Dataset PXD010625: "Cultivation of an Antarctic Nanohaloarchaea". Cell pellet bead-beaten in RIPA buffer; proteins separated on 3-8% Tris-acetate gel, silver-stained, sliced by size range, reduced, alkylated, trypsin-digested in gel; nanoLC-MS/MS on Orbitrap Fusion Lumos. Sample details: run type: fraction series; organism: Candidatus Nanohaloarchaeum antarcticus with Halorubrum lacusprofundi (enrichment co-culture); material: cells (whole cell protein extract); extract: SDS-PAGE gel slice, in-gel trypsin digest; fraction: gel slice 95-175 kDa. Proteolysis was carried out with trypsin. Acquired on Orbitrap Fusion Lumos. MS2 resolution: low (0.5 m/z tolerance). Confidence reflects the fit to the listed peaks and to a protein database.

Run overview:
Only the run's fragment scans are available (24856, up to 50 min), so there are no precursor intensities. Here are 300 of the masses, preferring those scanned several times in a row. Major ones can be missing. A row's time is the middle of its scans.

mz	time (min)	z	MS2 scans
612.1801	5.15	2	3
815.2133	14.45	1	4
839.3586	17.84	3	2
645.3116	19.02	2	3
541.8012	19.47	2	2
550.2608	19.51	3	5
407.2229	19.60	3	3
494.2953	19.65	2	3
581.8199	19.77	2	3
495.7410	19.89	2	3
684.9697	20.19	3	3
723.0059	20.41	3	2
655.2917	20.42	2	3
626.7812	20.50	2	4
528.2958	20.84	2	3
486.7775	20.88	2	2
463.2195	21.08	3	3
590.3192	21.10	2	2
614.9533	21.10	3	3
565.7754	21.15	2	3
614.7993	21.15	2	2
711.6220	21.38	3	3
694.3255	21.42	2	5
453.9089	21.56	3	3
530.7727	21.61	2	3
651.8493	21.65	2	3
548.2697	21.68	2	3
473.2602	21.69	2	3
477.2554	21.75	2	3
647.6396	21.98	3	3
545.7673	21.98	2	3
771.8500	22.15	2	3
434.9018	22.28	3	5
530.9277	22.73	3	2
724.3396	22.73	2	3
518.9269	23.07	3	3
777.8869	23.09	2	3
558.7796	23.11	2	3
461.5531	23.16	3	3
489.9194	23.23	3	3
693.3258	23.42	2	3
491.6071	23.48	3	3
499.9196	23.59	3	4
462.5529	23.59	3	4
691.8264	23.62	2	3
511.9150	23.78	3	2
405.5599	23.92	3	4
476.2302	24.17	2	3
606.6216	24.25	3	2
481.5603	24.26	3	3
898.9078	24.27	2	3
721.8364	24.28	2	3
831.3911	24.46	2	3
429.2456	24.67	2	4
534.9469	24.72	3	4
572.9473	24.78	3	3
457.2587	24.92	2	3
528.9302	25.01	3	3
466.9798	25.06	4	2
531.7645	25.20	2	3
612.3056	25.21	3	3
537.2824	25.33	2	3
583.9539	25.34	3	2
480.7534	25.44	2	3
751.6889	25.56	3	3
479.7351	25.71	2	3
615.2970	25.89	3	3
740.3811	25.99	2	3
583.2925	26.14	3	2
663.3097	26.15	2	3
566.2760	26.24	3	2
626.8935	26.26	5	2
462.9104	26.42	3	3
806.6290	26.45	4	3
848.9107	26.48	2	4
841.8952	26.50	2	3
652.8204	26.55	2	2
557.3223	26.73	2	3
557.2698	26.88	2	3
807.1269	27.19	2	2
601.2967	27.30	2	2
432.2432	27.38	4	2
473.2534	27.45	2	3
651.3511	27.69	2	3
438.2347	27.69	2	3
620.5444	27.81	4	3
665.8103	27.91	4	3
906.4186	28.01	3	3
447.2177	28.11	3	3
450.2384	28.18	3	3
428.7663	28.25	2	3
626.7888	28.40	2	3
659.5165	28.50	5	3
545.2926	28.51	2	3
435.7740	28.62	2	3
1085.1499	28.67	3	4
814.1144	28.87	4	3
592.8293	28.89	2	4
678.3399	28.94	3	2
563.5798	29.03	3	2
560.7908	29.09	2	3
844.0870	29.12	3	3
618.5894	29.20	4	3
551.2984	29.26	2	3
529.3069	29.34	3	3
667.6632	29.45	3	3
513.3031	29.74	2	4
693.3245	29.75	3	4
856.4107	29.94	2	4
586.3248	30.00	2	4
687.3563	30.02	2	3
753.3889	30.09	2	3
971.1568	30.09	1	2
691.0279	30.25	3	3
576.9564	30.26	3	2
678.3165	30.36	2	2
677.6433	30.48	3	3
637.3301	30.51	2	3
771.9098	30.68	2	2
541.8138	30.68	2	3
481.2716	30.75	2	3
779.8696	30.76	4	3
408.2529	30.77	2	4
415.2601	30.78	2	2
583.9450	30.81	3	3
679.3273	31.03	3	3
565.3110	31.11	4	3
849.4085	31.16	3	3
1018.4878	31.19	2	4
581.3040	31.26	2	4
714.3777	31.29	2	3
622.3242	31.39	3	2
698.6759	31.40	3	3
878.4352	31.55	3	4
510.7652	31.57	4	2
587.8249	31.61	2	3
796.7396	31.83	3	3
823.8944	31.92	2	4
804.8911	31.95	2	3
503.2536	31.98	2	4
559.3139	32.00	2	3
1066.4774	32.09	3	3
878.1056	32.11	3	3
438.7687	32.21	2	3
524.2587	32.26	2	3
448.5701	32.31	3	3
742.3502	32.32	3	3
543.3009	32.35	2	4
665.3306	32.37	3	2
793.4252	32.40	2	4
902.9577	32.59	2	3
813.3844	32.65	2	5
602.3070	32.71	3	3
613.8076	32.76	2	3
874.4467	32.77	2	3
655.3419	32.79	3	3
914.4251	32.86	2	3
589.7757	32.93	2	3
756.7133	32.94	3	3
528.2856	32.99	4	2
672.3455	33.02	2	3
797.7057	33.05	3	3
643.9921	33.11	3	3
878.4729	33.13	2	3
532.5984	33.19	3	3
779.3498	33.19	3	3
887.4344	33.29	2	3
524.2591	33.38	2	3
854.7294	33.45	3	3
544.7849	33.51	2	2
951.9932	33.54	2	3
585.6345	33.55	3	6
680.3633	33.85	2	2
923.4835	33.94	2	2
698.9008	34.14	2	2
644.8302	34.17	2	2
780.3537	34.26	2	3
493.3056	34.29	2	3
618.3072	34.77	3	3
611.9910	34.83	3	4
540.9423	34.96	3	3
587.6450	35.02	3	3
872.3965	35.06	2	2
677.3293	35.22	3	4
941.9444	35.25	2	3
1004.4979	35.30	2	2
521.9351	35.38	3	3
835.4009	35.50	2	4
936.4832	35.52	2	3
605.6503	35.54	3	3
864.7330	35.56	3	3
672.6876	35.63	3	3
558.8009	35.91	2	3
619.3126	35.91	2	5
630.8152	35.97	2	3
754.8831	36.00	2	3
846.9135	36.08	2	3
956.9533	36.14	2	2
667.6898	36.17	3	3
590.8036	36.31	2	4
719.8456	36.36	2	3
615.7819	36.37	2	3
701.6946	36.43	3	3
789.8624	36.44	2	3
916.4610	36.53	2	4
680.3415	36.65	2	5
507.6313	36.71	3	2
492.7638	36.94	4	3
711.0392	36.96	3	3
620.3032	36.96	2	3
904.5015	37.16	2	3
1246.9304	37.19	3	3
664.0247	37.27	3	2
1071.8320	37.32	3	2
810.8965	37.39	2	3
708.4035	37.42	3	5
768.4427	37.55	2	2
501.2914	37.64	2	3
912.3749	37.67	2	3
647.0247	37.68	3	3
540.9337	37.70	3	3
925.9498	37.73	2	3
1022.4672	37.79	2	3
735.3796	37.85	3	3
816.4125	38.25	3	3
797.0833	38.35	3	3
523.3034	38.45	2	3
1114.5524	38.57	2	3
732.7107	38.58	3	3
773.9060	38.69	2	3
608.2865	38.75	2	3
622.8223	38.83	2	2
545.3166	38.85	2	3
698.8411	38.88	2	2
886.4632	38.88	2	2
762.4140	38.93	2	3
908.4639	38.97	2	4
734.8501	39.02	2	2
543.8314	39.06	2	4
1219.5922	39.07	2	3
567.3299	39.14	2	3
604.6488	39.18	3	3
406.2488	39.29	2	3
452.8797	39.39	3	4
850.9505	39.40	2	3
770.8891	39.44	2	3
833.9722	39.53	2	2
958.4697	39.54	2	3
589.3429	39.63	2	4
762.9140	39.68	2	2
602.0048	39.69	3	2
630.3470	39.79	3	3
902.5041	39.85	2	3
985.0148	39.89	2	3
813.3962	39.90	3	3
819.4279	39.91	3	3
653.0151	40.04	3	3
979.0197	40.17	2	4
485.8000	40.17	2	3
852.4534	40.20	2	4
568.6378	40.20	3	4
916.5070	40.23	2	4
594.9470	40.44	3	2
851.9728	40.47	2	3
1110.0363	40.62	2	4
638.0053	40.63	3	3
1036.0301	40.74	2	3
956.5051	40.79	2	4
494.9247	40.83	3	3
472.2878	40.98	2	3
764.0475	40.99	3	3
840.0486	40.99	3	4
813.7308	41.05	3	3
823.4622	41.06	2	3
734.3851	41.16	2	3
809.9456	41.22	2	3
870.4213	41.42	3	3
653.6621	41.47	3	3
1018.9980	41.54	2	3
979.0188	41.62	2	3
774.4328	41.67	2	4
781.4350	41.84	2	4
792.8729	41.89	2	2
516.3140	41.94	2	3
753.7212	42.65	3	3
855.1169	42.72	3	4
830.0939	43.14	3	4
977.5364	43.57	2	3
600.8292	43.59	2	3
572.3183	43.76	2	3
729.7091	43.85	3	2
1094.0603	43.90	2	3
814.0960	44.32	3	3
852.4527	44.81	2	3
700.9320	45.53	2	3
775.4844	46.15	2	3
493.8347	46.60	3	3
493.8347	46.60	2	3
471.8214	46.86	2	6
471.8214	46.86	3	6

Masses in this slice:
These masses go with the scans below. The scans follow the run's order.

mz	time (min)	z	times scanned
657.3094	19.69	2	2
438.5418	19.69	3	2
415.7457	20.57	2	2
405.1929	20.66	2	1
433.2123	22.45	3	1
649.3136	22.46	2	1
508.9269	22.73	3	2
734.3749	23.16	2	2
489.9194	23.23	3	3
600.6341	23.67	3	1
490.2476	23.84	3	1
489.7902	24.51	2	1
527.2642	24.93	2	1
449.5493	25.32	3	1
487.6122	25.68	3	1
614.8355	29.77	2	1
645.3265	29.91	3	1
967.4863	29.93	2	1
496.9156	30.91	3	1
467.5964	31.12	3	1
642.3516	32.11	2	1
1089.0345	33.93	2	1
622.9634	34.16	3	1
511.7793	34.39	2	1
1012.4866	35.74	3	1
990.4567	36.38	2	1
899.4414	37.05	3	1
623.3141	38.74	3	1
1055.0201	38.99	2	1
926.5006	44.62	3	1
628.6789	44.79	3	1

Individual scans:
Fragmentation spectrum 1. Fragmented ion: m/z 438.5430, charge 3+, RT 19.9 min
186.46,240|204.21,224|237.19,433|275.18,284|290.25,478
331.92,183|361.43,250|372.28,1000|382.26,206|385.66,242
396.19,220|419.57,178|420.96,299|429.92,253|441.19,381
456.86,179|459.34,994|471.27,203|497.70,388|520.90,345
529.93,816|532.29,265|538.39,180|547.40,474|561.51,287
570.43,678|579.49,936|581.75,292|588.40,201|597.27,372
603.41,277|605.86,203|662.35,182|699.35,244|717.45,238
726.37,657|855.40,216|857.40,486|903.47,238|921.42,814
Explained peaks:
y2 204.21
y3 275.18
b6-H2O²⁺ 290.25
y4 372.28
y5 459.34
y10²⁺ 529.93
y11²⁺ 579.49
y6 588.40
b6 597.27
y7-H2O 699.35
y7 717.45
b7 726.37
b8 855.40
y9 921.42
First choice: GVVHGM[Oxidation]EESPAGK
ID confidence: very strong

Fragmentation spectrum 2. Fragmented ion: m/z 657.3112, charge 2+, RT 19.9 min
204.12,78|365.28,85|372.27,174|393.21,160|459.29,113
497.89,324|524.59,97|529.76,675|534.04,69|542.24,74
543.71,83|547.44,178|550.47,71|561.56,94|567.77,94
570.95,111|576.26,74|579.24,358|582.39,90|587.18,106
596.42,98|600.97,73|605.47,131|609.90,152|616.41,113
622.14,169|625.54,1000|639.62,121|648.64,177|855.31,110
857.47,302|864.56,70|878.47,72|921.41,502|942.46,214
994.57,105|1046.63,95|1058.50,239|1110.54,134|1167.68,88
The same neutral mass as scan 1, at another charge and at about the same time. Shared peaks include that scan's b8, y2, y4, y5, y9 and y10²⁺.
Explained peaks:
y2 204.12
a4 365.28
y4 372.27
b4 393.21
y5 459.29
y10²⁺ 529.76
y11²⁺ or b6-H2O 579.24
precursor-H2O²⁺ 648.64
b8 855.31
y8 864.56
y9 921.41
b9 942.46
y10 1058.50
b11 1110.54
b12 1167.68
First choice: GVVHGM[Oxidation]EESPAGK
ID confidence: very strong

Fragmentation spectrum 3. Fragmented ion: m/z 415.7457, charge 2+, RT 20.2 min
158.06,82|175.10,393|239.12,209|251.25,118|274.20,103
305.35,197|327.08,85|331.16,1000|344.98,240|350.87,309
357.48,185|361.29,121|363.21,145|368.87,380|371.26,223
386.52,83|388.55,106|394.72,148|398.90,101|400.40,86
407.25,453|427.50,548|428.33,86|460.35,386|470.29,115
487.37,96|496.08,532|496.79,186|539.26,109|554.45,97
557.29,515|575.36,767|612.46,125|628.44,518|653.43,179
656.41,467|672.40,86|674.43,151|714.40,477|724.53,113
Explained peaks:
y1 175.10
b2-NH3 239.12
y2 274.20
y3 361.29
b3 371.26
y4 460.35
b4 470.29
b5-H2O 539.26
b5 557.29
y5 575.36
b6 656.41
First choice: VRDVSVR
ID confidence: very strong

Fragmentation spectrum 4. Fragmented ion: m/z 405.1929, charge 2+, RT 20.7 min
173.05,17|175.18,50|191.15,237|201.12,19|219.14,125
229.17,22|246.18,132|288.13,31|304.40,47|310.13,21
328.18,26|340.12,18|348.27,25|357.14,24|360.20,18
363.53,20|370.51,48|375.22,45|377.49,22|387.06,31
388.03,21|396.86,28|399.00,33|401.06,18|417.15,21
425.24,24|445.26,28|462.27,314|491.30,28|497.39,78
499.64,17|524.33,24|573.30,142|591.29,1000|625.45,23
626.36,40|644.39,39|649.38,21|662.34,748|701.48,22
Explained peaks:
y1 175.18
a2 191.15
b2-H2O 201.12
b2 219.14
y2-NH3 229.17
y2 246.18
b3 348.27
y3-H2O 357.14
y3 375.22
b4-H2O 417.15
y4-NH3 445.26
y4 462.27
y5-H2O 573.30
y5 591.29
y6-H2O 644.39
y6 662.34
First choice: FAESEAR
ID confidence: very strong

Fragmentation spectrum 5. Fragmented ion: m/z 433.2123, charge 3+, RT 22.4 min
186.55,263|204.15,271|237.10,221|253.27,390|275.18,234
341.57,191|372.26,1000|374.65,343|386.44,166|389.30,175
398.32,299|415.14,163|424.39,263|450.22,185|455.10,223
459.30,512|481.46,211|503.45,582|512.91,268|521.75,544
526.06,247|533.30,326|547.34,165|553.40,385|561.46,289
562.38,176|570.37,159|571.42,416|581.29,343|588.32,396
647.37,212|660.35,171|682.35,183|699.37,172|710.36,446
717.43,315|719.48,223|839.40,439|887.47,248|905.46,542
Compared with scan 1, the neutral mass is about 15.99 Da lighter. The peaks in common include that scan's y2, y3, y4, y5, y6 and y7. Moved by the same mass, divided by the ion's charge: scan 1's b6 to 581.29, b7 to 710.36, b8 to 839.40, y9 to 905.46, y10²⁺ to 521.75.
Explained peaks:
y4²⁺ 186.55
y2 204.15
y3 275.18
y4 372.26
b5 450.22
y5 459.30
b10-H2O²⁺ 503.45
y10²⁺ 521.75
y11²⁺ 571.42
b6 581.29
y6 588.32
y7-H2O 699.37
b7 710.36
y7 717.43
b8 839.40
y9 905.46
First choice: GVVHGMEESPAGK
ID confidence: very strong

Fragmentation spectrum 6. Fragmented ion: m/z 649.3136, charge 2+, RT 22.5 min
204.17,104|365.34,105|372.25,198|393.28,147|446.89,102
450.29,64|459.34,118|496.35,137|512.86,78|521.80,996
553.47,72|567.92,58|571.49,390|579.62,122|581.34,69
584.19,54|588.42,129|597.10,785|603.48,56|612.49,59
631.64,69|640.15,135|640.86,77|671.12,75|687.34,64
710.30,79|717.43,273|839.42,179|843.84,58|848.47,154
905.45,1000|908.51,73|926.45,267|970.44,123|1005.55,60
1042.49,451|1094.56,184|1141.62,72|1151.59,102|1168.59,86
The same neutral mass as scan 5, at another charge and at about the same time. The peaks in common include that scan's y2, y4, y5, y6, y7, y9, y10²⁺ and y11²⁺.
Explained peaks:
y2 204.17
a4 365.34
y4 372.25
b4 393.28
b5 450.29
y5 459.34
y10²⁺ 521.80
y11²⁺ 571.49
b6 581.34
y6 588.42
precursor-H2O²⁺ 640.15
b7 710.30
y7 717.43
b8 839.42
y8 848.47
y9 905.45
b9-H2O 908.51
b9 926.45
b10-H2O 1005.55
y10 1042.49
b11 1094.56
y11 1141.62
b12 1151.59
First choice: GVVHGMEESPAGK
ID confidence: very strong

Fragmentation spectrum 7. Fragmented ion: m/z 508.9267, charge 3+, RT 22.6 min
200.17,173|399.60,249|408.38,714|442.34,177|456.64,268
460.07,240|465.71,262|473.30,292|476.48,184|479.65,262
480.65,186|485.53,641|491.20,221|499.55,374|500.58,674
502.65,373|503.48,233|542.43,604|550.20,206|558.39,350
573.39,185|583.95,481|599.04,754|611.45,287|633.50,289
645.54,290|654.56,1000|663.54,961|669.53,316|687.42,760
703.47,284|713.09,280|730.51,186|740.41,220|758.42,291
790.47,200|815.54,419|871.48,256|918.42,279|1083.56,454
Explained peaks:
b2 200.17
b4 442.34
y7²⁺ 456.64
y12³⁺ 485.53
b5 499.55
y9²⁺ 542.43
b10²⁺ 583.95
y10²⁺ 599.04
y5 611.45
b11²⁺ 633.50
y11²⁺ 663.54
y6 740.41
y9 1083.56
First choice: AKELGND[Carbamidomethyl]EHDVLK
ID confidence: weak
Other candidates: AKELGNDE[Carbamidomethyl]HDVLK - very weak

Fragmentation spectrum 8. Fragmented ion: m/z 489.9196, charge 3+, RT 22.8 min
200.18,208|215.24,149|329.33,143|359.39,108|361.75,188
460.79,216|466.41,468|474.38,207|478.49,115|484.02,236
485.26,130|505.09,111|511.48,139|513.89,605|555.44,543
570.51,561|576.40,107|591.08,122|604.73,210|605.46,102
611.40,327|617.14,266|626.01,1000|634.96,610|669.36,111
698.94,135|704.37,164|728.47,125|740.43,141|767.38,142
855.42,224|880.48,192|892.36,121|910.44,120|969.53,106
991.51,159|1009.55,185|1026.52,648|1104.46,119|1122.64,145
Explained peaks:
b2 200.18
b3 329.33
y3 359.39
y6-H2O²⁺ 361.75
y12³⁺ 466.41
y4 474.38
precursor-H2O³⁺ 484.02
y9²⁺ 513.89
b10²⁺ 555.44
y10²⁺ 570.51
b11²⁺ 604.73
y5 611.40
y11-H2O²⁺ 626.01
y11²⁺ 634.96
y12²⁺ 698.94
b7 728.47
y6 740.43
y7 855.42
y8 969.53
y9 1026.52
First choice: AKELGNDEHDVLK
ID confidence: very strong

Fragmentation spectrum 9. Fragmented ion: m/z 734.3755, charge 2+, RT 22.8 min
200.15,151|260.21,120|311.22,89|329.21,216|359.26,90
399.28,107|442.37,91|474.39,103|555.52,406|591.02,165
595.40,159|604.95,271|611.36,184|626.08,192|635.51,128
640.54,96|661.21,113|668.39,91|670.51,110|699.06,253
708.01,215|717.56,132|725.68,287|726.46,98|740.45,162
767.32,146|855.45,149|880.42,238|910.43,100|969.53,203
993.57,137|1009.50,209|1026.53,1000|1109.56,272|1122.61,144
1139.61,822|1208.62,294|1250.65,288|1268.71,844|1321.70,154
Same neutral mass as scan 8, at another charge and at about the same time. Recurring here: scan 8's y3, y4, y5, y6, y7, y8, y9 and y12²⁺.
Explained peaks:
b2 200.15
y2 260.21
b3-H2O 311.22
b3 329.21
y3 359.26
b4 442.37
y4 474.39
b10²⁺ 555.52
b6-H2O 595.40
b11²⁺ 604.95
y5 611.36
y12²⁺ 699.06
precursor-H2O²⁺ 725.68
y6 740.45
y7 855.45
y8 969.53
y9-NH3 1009.50
y9 1026.53
b10 1109.56
y10-NH3 1122.61
y10 1139.61
b11 1208.62
y11-H2O 1250.65
y11 1268.71
b12 1321.70
First choice: AKELGNDEHDVLK
ID confidence: very strong

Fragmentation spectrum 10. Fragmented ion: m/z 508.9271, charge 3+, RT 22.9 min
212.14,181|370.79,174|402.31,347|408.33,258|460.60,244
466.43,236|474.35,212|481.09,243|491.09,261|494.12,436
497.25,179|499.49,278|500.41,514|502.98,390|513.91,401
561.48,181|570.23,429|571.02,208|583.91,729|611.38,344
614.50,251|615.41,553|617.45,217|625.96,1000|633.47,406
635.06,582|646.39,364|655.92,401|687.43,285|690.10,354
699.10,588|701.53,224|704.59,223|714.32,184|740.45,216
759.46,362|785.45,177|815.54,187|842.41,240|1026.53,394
Against scan 8, the neutral mass is about 57.02 Da heavier. The peaks in common include scan 8's y5, y6, y9, y9²⁺, y10²⁺, y11²⁺, y12²⁺ and y12³⁺. Shifted by that mass, divided by the ion's charge: that scan's b7 to 785.45, b10²⁺ to 583.91, b11²⁺ to 633.47.
Explained peaks:
y6²⁺ 370.79
b12³⁺ or y12-H2O³⁺ 460.60
y12³⁺ 466.43
y4 474.35
b4 499.49
precursor-H2O³⁺ 502.98
y9²⁺ 513.91
y10-H2O²⁺ 561.48
y10²⁺ 570.23
b10²⁺ 583.91
y5 611.38
b11²⁺ 633.47
y11²⁺ 635.06
b12²⁺ 690.10
y12²⁺ 699.10
y6 740.45
b7 785.45
y9 1026.53
First choice: [Carbamidomethyl]-AKELGNDEHDVLK
ID confidence: moderate

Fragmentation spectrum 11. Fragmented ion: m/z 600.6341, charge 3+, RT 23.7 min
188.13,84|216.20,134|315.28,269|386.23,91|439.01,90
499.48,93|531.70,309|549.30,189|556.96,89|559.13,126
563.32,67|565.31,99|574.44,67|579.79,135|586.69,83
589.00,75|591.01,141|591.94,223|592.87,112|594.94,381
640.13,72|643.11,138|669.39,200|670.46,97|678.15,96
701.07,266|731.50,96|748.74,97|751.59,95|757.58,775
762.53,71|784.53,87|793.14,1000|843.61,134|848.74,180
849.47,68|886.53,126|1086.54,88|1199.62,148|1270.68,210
Explained peaks:
a2 188.13
b2 216.20
y3 315.28
y4 386.23
y11²⁺ 565.31
y7 670.46
y13²⁺ 701.07
y14²⁺ or y8 757.58
y15²⁺ 793.14
y16²⁺ 843.61
y9 886.53
First choice: NTALDRNEESGNLAPAK
ID confidence: very strong

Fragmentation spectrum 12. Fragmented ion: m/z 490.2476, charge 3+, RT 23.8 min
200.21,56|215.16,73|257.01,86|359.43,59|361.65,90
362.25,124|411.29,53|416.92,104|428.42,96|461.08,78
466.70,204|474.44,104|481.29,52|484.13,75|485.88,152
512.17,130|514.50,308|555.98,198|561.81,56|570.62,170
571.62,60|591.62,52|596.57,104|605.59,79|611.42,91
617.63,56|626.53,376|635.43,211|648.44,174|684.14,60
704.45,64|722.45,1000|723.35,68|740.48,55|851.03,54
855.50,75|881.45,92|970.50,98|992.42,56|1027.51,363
Against scan 8, the neutral mass is about 0.98 Da heavier. Shared peaks include that scan's y3, y4, y5, y6, y7, y10²⁺, y11²⁺ and y12³⁺.
Explained peaks:
b2 200.21
y3 359.43
y7²⁺ 428.42
y12³⁺ 466.70
y4 474.44
b5-H2O 481.29
y8²⁺ 485.88
y9²⁺ 514.50
b10²⁺ 555.98
y10-H2O²⁺ 561.81
y10²⁺ 570.62
b11-H2O²⁺ 596.57
b11²⁺ 605.59
y5 611.42
y11-H2O²⁺ 626.53
y11²⁺ 635.43
y6-H2O 722.45
y6-H2O 13C 723.35
y6 740.48
y7 855.50
y8 970.50
y9 1027.51
First choice: AKELGN[Deamidated]DEHDVLK
ID confidence: very strong

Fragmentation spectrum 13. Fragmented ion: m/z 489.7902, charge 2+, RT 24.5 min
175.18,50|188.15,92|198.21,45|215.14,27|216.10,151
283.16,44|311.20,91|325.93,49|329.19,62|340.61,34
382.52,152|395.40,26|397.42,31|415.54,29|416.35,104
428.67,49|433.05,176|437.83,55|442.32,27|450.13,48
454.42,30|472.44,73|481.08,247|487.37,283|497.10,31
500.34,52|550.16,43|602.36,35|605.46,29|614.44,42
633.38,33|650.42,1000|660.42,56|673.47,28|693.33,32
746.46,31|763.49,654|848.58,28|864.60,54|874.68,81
Explained peaks:
y1 175.18
a2 188.15
b2-H2O 198.21
b2 216.10
b3-H2O 311.20
y5²⁺ 325.93
b3 329.19
y6²⁺ 382.52
y3 416.35
y7²⁺ 433.05
precursor-H2O²⁺ 481.08
y4 487.37
y5-NH3 633.38
y5 650.42
y6-NH3 746.46
y6 763.49
y7 864.60
First choice: NTLYAIKR
ID confidence: very strong

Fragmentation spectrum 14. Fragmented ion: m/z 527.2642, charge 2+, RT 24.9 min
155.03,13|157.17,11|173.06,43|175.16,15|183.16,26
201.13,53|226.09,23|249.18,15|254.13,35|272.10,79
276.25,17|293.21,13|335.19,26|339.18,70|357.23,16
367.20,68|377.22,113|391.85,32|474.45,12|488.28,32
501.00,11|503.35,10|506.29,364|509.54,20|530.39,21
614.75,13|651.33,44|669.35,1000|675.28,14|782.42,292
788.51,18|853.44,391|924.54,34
Explained peaks:
y1-H2O 157.17
a2 173.06
y1 175.16
b2-H2O 183.16
b2 201.13
b3-H2O 254.13
b3 272.10
y5²⁺ 335.19
b4-H2O 367.20
y3 377.22
y6²⁺ 391.85
y4-H2O 488.28
y4 506.29
b5-H2O 530.39
y5-H2O 651.33
y5 669.35
y6 782.42
y7 853.44
y8 924.54
First choice: EAALYETTR
ID confidence: very strong

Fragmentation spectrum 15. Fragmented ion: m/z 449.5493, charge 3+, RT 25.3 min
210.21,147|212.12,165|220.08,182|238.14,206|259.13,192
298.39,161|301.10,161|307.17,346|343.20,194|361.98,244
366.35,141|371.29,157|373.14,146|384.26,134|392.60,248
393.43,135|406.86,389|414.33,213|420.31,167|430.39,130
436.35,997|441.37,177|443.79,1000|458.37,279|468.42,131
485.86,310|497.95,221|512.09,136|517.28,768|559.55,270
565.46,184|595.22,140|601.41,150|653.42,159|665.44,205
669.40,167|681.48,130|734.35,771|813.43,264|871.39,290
Explained peaks:
b2-H2O 212.12
y4²⁺ 259.13
b5-H2O²⁺ 298.39
y2 307.17
y10³⁺ or b7-H2O²⁺ 406.86
y3 420.31
y7²⁺ 436.35
precursor-H2O³⁺ 443.79
y8²⁺ 485.86
y4 517.28
y9²⁺ 559.55
y6 734.35
y7 871.39
First choice: QTFVHGC[Carbamidomethyl]PLC[Carbamidomethyl]K
ID confidence: very strong

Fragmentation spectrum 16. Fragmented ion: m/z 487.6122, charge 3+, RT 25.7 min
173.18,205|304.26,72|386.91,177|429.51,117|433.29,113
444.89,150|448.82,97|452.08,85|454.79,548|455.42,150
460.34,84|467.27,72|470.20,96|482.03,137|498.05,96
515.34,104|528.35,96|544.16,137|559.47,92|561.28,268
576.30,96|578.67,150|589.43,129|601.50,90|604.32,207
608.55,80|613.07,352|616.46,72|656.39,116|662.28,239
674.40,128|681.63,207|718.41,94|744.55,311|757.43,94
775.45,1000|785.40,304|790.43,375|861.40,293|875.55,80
Explained peaks:
y8²⁺ 429.51
b8²⁺ 452.08
y12³⁺ 454.79
b4 467.27
y9²⁺ 498.05
y5 559.47
a5 576.30
b11²⁺ 601.50
b5 604.32
y11²⁺ 613.07
y12²⁺ 681.63
y7 744.55
First choice: VHDDHIGKLVSIK
ID confidence: very strong

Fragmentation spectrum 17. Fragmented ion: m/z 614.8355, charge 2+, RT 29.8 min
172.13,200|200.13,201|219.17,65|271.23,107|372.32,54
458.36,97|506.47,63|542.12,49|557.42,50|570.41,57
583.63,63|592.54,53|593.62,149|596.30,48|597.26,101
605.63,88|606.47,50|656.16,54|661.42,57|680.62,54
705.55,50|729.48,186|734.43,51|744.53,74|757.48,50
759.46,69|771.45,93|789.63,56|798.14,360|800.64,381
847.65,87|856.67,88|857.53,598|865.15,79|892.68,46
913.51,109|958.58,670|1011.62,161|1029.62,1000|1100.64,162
Explained peaks:
a2 172.13
b2 200.13
b3 271.23
b4 372.32
y4 458.36
y11-H2O²⁺ 506.47
y5 557.42
b7-H2O 597.26
y7 729.48
b9 771.45
y8 800.64
y9 857.53
a11 913.51
y10 958.58
y11-H2O 1011.62
y11 1029.62
y12 1100.64
First choice: [Carbamidomethyl]-AAATGADGVGLLR
ID confidence: moderate

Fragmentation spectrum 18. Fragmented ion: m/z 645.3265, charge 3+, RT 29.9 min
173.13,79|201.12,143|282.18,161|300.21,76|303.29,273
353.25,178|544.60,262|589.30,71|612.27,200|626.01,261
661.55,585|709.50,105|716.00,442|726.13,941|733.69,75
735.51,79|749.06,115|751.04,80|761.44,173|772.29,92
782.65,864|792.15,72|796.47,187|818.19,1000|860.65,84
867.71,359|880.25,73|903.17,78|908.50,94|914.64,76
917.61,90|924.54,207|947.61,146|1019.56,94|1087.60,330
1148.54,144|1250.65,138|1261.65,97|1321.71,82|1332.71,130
Explained peaks:
a2 173.13
b2 201.12
b3-H2O 282.18
b3 300.21
y2 303.29
b4-H2O 353.25
y8²⁺ 544.60
y9²⁺ 626.01
y10²⁺ 661.55
y5 709.50
y11²⁺ 726.13
y12²⁺ 782.65
y6 796.47
y13²⁺ 818.19
y14²⁺ 867.71
y15²⁺ 903.17
y7 924.54
y8 1087.60
y9 1250.65
y10 1321.71
First choice: EAVALQ[Deamidated]AYYQSYKDKR
ID confidence: very strong

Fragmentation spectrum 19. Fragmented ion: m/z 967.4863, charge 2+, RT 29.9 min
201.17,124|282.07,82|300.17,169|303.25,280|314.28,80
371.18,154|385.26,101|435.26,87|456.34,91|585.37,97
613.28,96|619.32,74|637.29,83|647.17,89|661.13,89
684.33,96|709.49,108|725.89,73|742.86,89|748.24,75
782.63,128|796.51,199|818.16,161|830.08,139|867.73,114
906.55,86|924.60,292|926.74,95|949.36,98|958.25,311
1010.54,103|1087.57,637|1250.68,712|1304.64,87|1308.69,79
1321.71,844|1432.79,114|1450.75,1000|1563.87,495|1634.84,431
The same neutral mass as scan 18, at another charge and at about the same time. The peaks in common include that scan's y7, y8, y9, y10, y11²⁺, y12²⁺, y13²⁺ and y14²⁺.
Explained peaks:
b2 201.17
b3-H2O 282.07
b3 300.17
y2 303.25
b4 371.18
a5 456.34
a6 585.37
b6 613.28
b7 684.33
y5 709.49
y11²⁺ 725.89
y12²⁺ 782.63
y6 796.51
y13²⁺ 818.16
y14²⁺ 867.73
y7-H2O 906.55
y7 924.60
precursor-H2O²⁺ 958.25
b9 1010.54
y8 1087.57
y9 1250.68
y10-NH3 1304.64
y10 1321.71
y11-H2O 1432.79
y11 1450.75
y12 1563.87
y13 1634.84
First choice: EAVALQ[Deamidated]AYYQSYKDKR
ID confidence: very strong

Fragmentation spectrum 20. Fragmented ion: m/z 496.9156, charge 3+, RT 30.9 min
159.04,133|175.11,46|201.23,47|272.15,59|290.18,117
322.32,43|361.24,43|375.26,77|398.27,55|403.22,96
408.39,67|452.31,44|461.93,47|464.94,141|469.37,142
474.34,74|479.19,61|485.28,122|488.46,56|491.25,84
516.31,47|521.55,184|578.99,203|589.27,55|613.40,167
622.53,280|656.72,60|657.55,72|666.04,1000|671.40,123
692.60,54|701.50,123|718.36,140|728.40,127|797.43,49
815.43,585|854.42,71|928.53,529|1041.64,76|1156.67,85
Explained peaks:
b2 159.04
y1 175.11
b6-H2O²⁺ 272.15
y2 322.32
y6²⁺ 408.39
y7²⁺ 464.94
y3 485.28
precursor-H2O³⁺ 491.25
y8²⁺ 521.55
y9²⁺ 578.99
y4 613.40
y10²⁺ 622.53
y11²⁺ 666.04
y12-H2O²⁺ 692.60
y12²⁺ 701.50
y5 728.40
y6-H2O 797.43
y6 815.43
y7 928.53
y8 1041.64
y9 1156.67
First choice: SASSDILSDKYFR
ID confidence: very strong

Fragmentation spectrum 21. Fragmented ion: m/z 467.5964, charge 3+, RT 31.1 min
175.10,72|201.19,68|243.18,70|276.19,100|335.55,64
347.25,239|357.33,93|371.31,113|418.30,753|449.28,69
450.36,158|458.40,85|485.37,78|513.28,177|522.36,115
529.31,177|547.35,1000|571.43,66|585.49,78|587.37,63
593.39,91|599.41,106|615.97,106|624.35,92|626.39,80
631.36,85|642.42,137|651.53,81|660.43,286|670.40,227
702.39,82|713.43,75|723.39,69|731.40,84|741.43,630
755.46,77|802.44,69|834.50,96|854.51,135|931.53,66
Explained peaks:
y1 175.10
a2 201.19
y2 276.19
y3 347.25
b3 or y7-H2O²⁺ 357.33
b7²⁺ 371.31
y4 418.30
y5-H2O 529.31
y5 547.35
a5 571.43
b5 599.41
y12²⁺ 651.53
y6 660.43
b6 670.40
b7-H2O 723.39
y7 731.40
b7 741.43
y8 802.44
b8 854.51
y9 931.53
First choice: VEKLEAALEAATR
ID confidence: very strong

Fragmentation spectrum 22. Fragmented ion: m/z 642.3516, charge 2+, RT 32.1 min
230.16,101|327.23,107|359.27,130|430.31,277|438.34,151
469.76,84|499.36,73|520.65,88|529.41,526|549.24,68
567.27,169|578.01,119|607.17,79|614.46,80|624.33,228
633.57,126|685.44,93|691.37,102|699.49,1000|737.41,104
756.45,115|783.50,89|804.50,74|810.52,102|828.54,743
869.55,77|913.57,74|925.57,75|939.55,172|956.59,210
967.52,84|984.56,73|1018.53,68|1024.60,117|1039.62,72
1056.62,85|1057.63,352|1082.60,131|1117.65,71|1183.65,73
Explained peaks:
y3 359.27
y4 430.31
b4-H2O 438.34
y9-H2O²⁺ 469.76
y5 529.41
b5-H2O 567.27
y11²⁺ 578.01
b6-H2O 624.33
precursor-H2O²⁺ 633.57
y7 699.49
b7-H2O 737.41
y8-H2O 810.52
y8 828.54
b9 925.57
y9-NH3 939.55
y9 956.59
y10-H2O 1039.62
y10 1057.63
First choice: EPTQEGIVAALR
ID confidence: very strong

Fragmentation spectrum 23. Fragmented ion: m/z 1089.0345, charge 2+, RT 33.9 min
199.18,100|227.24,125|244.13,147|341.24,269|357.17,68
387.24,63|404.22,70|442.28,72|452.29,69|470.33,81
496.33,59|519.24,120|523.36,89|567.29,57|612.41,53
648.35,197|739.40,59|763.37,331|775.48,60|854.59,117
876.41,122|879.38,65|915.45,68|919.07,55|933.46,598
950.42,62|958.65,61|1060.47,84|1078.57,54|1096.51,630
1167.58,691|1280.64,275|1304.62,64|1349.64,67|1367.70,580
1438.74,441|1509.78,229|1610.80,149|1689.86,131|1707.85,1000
Explained peaks:
a2 199.18
b2 227.24
b3 341.24
a4 442.28
b4-H2O 452.29
b4 470.33
b5 567.29
b7 739.40
y16²⁺ 854.59
y17²⁺ 919.07
y12-H2O 1349.64
y12 1367.70
y13 1438.74
y14 1509.78
y15 1610.80
y16-H2O 1689.86
y16 1707.85
First choice: ILNEPTAAALAYGLDDESE[Carbamidomethyl]K
ID confidence: very weak
Other candidates: ILNEPTAAALAYGLDD[Carbamidomethyl]ESEK - very weak; ILNEPTAAALAYGLD[Carbamidomethyl]DESEK - very weak; ILNEPTAAALAYGLDDE[Carbamidomethyl]SEK - very weak

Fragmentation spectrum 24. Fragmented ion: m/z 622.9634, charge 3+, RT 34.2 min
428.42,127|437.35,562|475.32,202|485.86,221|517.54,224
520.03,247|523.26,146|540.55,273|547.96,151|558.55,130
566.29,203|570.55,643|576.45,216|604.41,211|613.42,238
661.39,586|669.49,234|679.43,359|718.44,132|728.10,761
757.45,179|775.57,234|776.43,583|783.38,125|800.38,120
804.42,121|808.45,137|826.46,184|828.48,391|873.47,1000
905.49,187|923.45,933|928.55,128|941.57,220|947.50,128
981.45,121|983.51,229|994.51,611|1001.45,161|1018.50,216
Explained peaks:
y7-H2O²⁺ 428.42
y7²⁺ 437.35
y4 475.32
b4 566.29
y5 661.39
b5 679.43
y6 776.43
b6 808.45
y7 873.47
b7-H2O 905.49
b7 923.45
b8 994.51
First choice: FRDFIEDAPDWNVSR
ID confidence: strong

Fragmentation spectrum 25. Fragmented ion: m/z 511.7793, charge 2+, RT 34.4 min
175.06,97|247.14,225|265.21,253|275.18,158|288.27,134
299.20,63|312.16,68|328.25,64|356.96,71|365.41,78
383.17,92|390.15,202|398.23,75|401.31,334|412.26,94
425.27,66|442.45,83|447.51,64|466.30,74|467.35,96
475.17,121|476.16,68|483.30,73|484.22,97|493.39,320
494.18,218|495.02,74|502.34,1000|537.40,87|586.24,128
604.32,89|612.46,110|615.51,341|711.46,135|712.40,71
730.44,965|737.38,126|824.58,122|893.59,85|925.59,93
Explained peaks:
y1 175.06
a2 265.21
b2-H2O 275.18
y2 288.27
y5-H2O²⁺ 299.20
y6-H2O²⁺ 356.96
b3-H2O 390.15
y3 401.31
y7²⁺ 447.51
y4 502.34
b5-H2O 604.32
y5 615.51
y6 730.44
y7 893.59
First choice: EYDLTLLR
ID confidence: very strong

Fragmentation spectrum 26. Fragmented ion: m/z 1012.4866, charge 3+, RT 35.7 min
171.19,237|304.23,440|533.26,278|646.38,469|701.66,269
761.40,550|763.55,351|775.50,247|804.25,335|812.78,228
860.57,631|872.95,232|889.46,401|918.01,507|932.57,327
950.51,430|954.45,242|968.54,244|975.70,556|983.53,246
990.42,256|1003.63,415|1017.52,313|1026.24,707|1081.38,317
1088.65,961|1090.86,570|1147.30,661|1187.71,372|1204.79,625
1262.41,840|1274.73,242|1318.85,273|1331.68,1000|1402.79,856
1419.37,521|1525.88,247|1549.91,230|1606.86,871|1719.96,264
Explained peaks:
a2 171.19
y2 304.23
y5 533.26
y6 646.38
y14²⁺ 701.66
y7 761.40
y15²⁺ 775.50
y16²⁺ 804.25
y17²⁺ 860.57
y8 889.46
y18²⁺ 918.01
b9-NH3 968.54
y19²⁺ 975.70
y9 1017.52
y20²⁺ 1026.24
y10 1088.65
y21²⁺ 1090.86
y22²⁺ 1147.30
y11 1187.71
y23²⁺ 1204.79
y24²⁺ 1262.41
y12 1274.73
y25²⁺ 1318.85
y13 1331.68
y14 1402.79
y27²⁺ 1419.37
y15 1549.91
y16 1606.86
y17 1719.96
First choice: VVSNLDDIETDDLGFAGSVAQKDIGGDER
ID confidence: very strong

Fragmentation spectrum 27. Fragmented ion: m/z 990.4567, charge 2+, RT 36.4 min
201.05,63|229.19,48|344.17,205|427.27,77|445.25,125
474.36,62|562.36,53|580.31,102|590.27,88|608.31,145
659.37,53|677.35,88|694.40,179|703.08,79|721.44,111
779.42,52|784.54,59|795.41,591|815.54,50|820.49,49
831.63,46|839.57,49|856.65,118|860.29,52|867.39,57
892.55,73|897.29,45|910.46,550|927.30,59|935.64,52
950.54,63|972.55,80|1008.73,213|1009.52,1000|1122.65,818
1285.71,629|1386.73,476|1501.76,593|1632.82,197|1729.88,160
Explained peaks:
y4 474.36
y6-NH3 or b6-H2O 677.35
y6 694.40
y7 795.41
y15-H2O²⁺ 856.65
y8-H2O 892.55
y8 910.46
y9 1009.52
y10 1122.65
y11 1285.71
y12 1386.73
y13 1501.76
y14 1632.82
y15 1729.88
First choice: YSPMDTYIVDTGYGLER
ID confidence: very strong

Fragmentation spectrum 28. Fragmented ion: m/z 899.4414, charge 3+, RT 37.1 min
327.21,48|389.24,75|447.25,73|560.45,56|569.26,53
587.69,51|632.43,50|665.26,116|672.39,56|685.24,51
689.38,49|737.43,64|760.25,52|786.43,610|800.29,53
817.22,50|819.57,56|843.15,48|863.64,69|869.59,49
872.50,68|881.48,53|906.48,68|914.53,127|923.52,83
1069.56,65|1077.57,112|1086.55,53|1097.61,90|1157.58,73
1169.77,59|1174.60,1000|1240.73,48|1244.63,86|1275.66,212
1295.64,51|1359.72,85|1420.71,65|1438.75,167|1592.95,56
Explained peaks:
b3 327.21
y4 447.25
y5 560.45
b5 569.26
y6-NH3 672.39
y6 689.38
b7 737.43
y7 786.43
b8-NH3 906.48
y8 914.53
b8 923.52
y9 1077.57
b9 1086.55
y10-NH3 1157.58
y10 1174.60
b11-H2O 1240.73
y11 1275.66
y12-H2O 1420.71
y12 1438.75
First choice: NVLQNPAWYTAYTPYQPEISQGR
ID confidence: very strong

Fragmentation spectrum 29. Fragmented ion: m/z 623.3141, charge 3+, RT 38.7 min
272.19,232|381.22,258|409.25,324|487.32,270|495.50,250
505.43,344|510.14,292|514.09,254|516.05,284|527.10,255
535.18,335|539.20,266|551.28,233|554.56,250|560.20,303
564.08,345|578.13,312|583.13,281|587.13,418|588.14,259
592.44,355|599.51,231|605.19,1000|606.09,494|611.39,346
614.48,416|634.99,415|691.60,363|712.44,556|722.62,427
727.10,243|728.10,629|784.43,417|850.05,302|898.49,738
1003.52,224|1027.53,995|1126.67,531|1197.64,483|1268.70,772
Explained peaks:
y2 272.19
y3 409.25
b5 487.32
y8²⁺ 514.09
y9²⁺ 564.08
y10²⁺ 599.51
y5 611.39
y11²⁺ 634.99
y12²⁺ 691.60
y6 712.44
y13²⁺ 727.10
y7 898.49
y8 1027.53
y9 1126.67
y10 1197.64
y11 1268.70
First choice: AVMNAIAAVEWTAMHPR
ID confidence: very strong

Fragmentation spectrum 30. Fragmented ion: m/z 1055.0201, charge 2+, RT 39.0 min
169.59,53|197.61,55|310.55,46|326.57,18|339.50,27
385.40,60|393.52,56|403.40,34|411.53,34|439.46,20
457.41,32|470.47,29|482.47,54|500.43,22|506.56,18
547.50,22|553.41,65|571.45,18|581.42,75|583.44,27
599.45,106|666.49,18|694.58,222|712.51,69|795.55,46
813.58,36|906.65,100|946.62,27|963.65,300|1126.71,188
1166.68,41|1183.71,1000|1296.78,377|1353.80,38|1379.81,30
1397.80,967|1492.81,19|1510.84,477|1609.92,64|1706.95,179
Explained peaks:
b4-H2O 385.40
b4 403.40
b5-H2O 482.47
b5 500.43
y4 547.50
a6 571.45
b6-H2O 581.42
y10-H2O²⁺ 583.44
b6 599.45
y5 or b7-H2O 694.58
b7 712.51
b8-H2O 795.55
b8 813.58
y7 906.65
y8-NH3 946.62
y8 963.65
y9 1126.71
y10-NH3 1166.68
y10 1183.71
y11 1296.78
y12-H2O 1379.81
y12 1397.80
y13 1510.84
y14 1609.92
y15 1706.95
First choice: ETGDPVITIGYGPDFC[Carbamidomethyl]VLR
ID confidence: very strong

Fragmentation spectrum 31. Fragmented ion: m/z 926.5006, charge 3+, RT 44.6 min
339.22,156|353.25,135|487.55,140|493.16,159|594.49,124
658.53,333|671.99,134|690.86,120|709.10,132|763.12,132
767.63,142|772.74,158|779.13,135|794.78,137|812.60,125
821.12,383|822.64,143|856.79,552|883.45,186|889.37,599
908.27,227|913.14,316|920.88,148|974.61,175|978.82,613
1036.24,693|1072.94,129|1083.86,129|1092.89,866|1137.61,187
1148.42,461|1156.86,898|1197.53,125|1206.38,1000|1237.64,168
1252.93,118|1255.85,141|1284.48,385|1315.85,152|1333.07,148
Explained peaks:
b6 594.49
y12²⁺ 658.53
y14²⁺ 772.74
y15²⁺ 821.12
b8 822.64
y16²⁺ or y24³⁺ 856.79
y17²⁺ 913.14
precursor-H2O³⁺ 920.88
y9 974.61
y18²⁺ 978.82
y19²⁺ 1036.24
y20-H2O²⁺ 1083.86
y20²⁺ 1092.89
b11 1137.61
y21²⁺ 1156.86
y22²⁺ 1206.38
y23²⁺ 1255.85
y24²⁺ 1284.48
y12 1315.85
y25²⁺ 1333.07
First choice: LPGVVQLDMLAPLDLLDERGLGDATR
ID confidence: very strong

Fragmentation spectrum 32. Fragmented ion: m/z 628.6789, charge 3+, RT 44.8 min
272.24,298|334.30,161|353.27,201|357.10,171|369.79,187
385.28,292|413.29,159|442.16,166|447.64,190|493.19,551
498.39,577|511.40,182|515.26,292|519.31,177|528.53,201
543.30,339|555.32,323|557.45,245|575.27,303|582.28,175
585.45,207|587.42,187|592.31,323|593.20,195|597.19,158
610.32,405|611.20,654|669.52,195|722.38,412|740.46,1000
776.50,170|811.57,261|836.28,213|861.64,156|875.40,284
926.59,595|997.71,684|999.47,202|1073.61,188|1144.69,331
Explained peaks:
y2 272.24
b3-H2O 353.27
y3 385.28
b4 442.16
y4 498.39
b10-H2O²⁺ 528.53
b5 555.32
b6 669.52
y13²⁺ or b7-H2O 722.38
b7 or y6 740.46
y7 811.57
y8 926.59
y9 997.71
b10 1073.61
y10 1144.69
First choice: EQLAINAFADALEIIPR
ID confidence: very strong

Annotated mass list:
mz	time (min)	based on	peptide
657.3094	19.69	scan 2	GVVHGM[Oxidation]EESPAGK
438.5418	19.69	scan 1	GVVHGM[Oxidation]EESPAGK
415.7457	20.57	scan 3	VRDVSVR
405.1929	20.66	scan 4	FAESEAR
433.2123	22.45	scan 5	GVVHGMEESPAGK
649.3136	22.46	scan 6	GVVHGMEESPAGK
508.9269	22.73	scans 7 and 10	[Carbamidomethyl]-AKELGNDEHDVLK (uncertain)
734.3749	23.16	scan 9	AKELGNDEHDVLK
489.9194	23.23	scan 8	AKELGNDEHDVLK
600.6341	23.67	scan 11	NTALDRNEESGNLAPAK
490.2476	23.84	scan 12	AKELGN[Deamidated]DEHDVLK
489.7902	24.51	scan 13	NTLYAIKR
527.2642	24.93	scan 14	EAALYETTR
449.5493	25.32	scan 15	QTFVHGC[Carbamidomethyl]PLC[Carbamidomethyl]K
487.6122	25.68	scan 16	VHDDHIGKLVSIK
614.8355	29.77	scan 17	[Carbamidomethyl]-AAATGADGVGLLR (uncertain)
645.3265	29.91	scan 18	EAVALQ[Deamidated]AYYQSYKDKR
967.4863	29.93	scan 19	EAVALQ[Deamidated]AYYQSYKDKR
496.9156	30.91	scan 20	SASSDILSDKYFR
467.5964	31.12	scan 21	VEKLEAALEAATR
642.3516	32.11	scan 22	EPTQEGIVAALR
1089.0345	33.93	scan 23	ILNEPTAAALAYGLDDESE[Carbamidomethyl]K (only a guess)
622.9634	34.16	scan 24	FRDFIEDAPDWNVSR
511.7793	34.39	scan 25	EYDLTLLR
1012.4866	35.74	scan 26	VVSNLDDIETDDLGFAGSVAQKDIGGDER
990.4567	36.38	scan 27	YSPMDTYIVDTGYGLER
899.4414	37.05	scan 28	NVLQNPAWYTAYTPYQPEISQGR
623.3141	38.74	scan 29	AVMNAIAAVEWTAMHPR
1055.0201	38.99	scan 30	ETGDPVITIGYGPDFC[Carbamidomethyl]VLR
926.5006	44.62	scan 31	LPGVVQLDMLAPLDLLDERGLGDATR
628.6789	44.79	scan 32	EQLAINAFADALEIIPR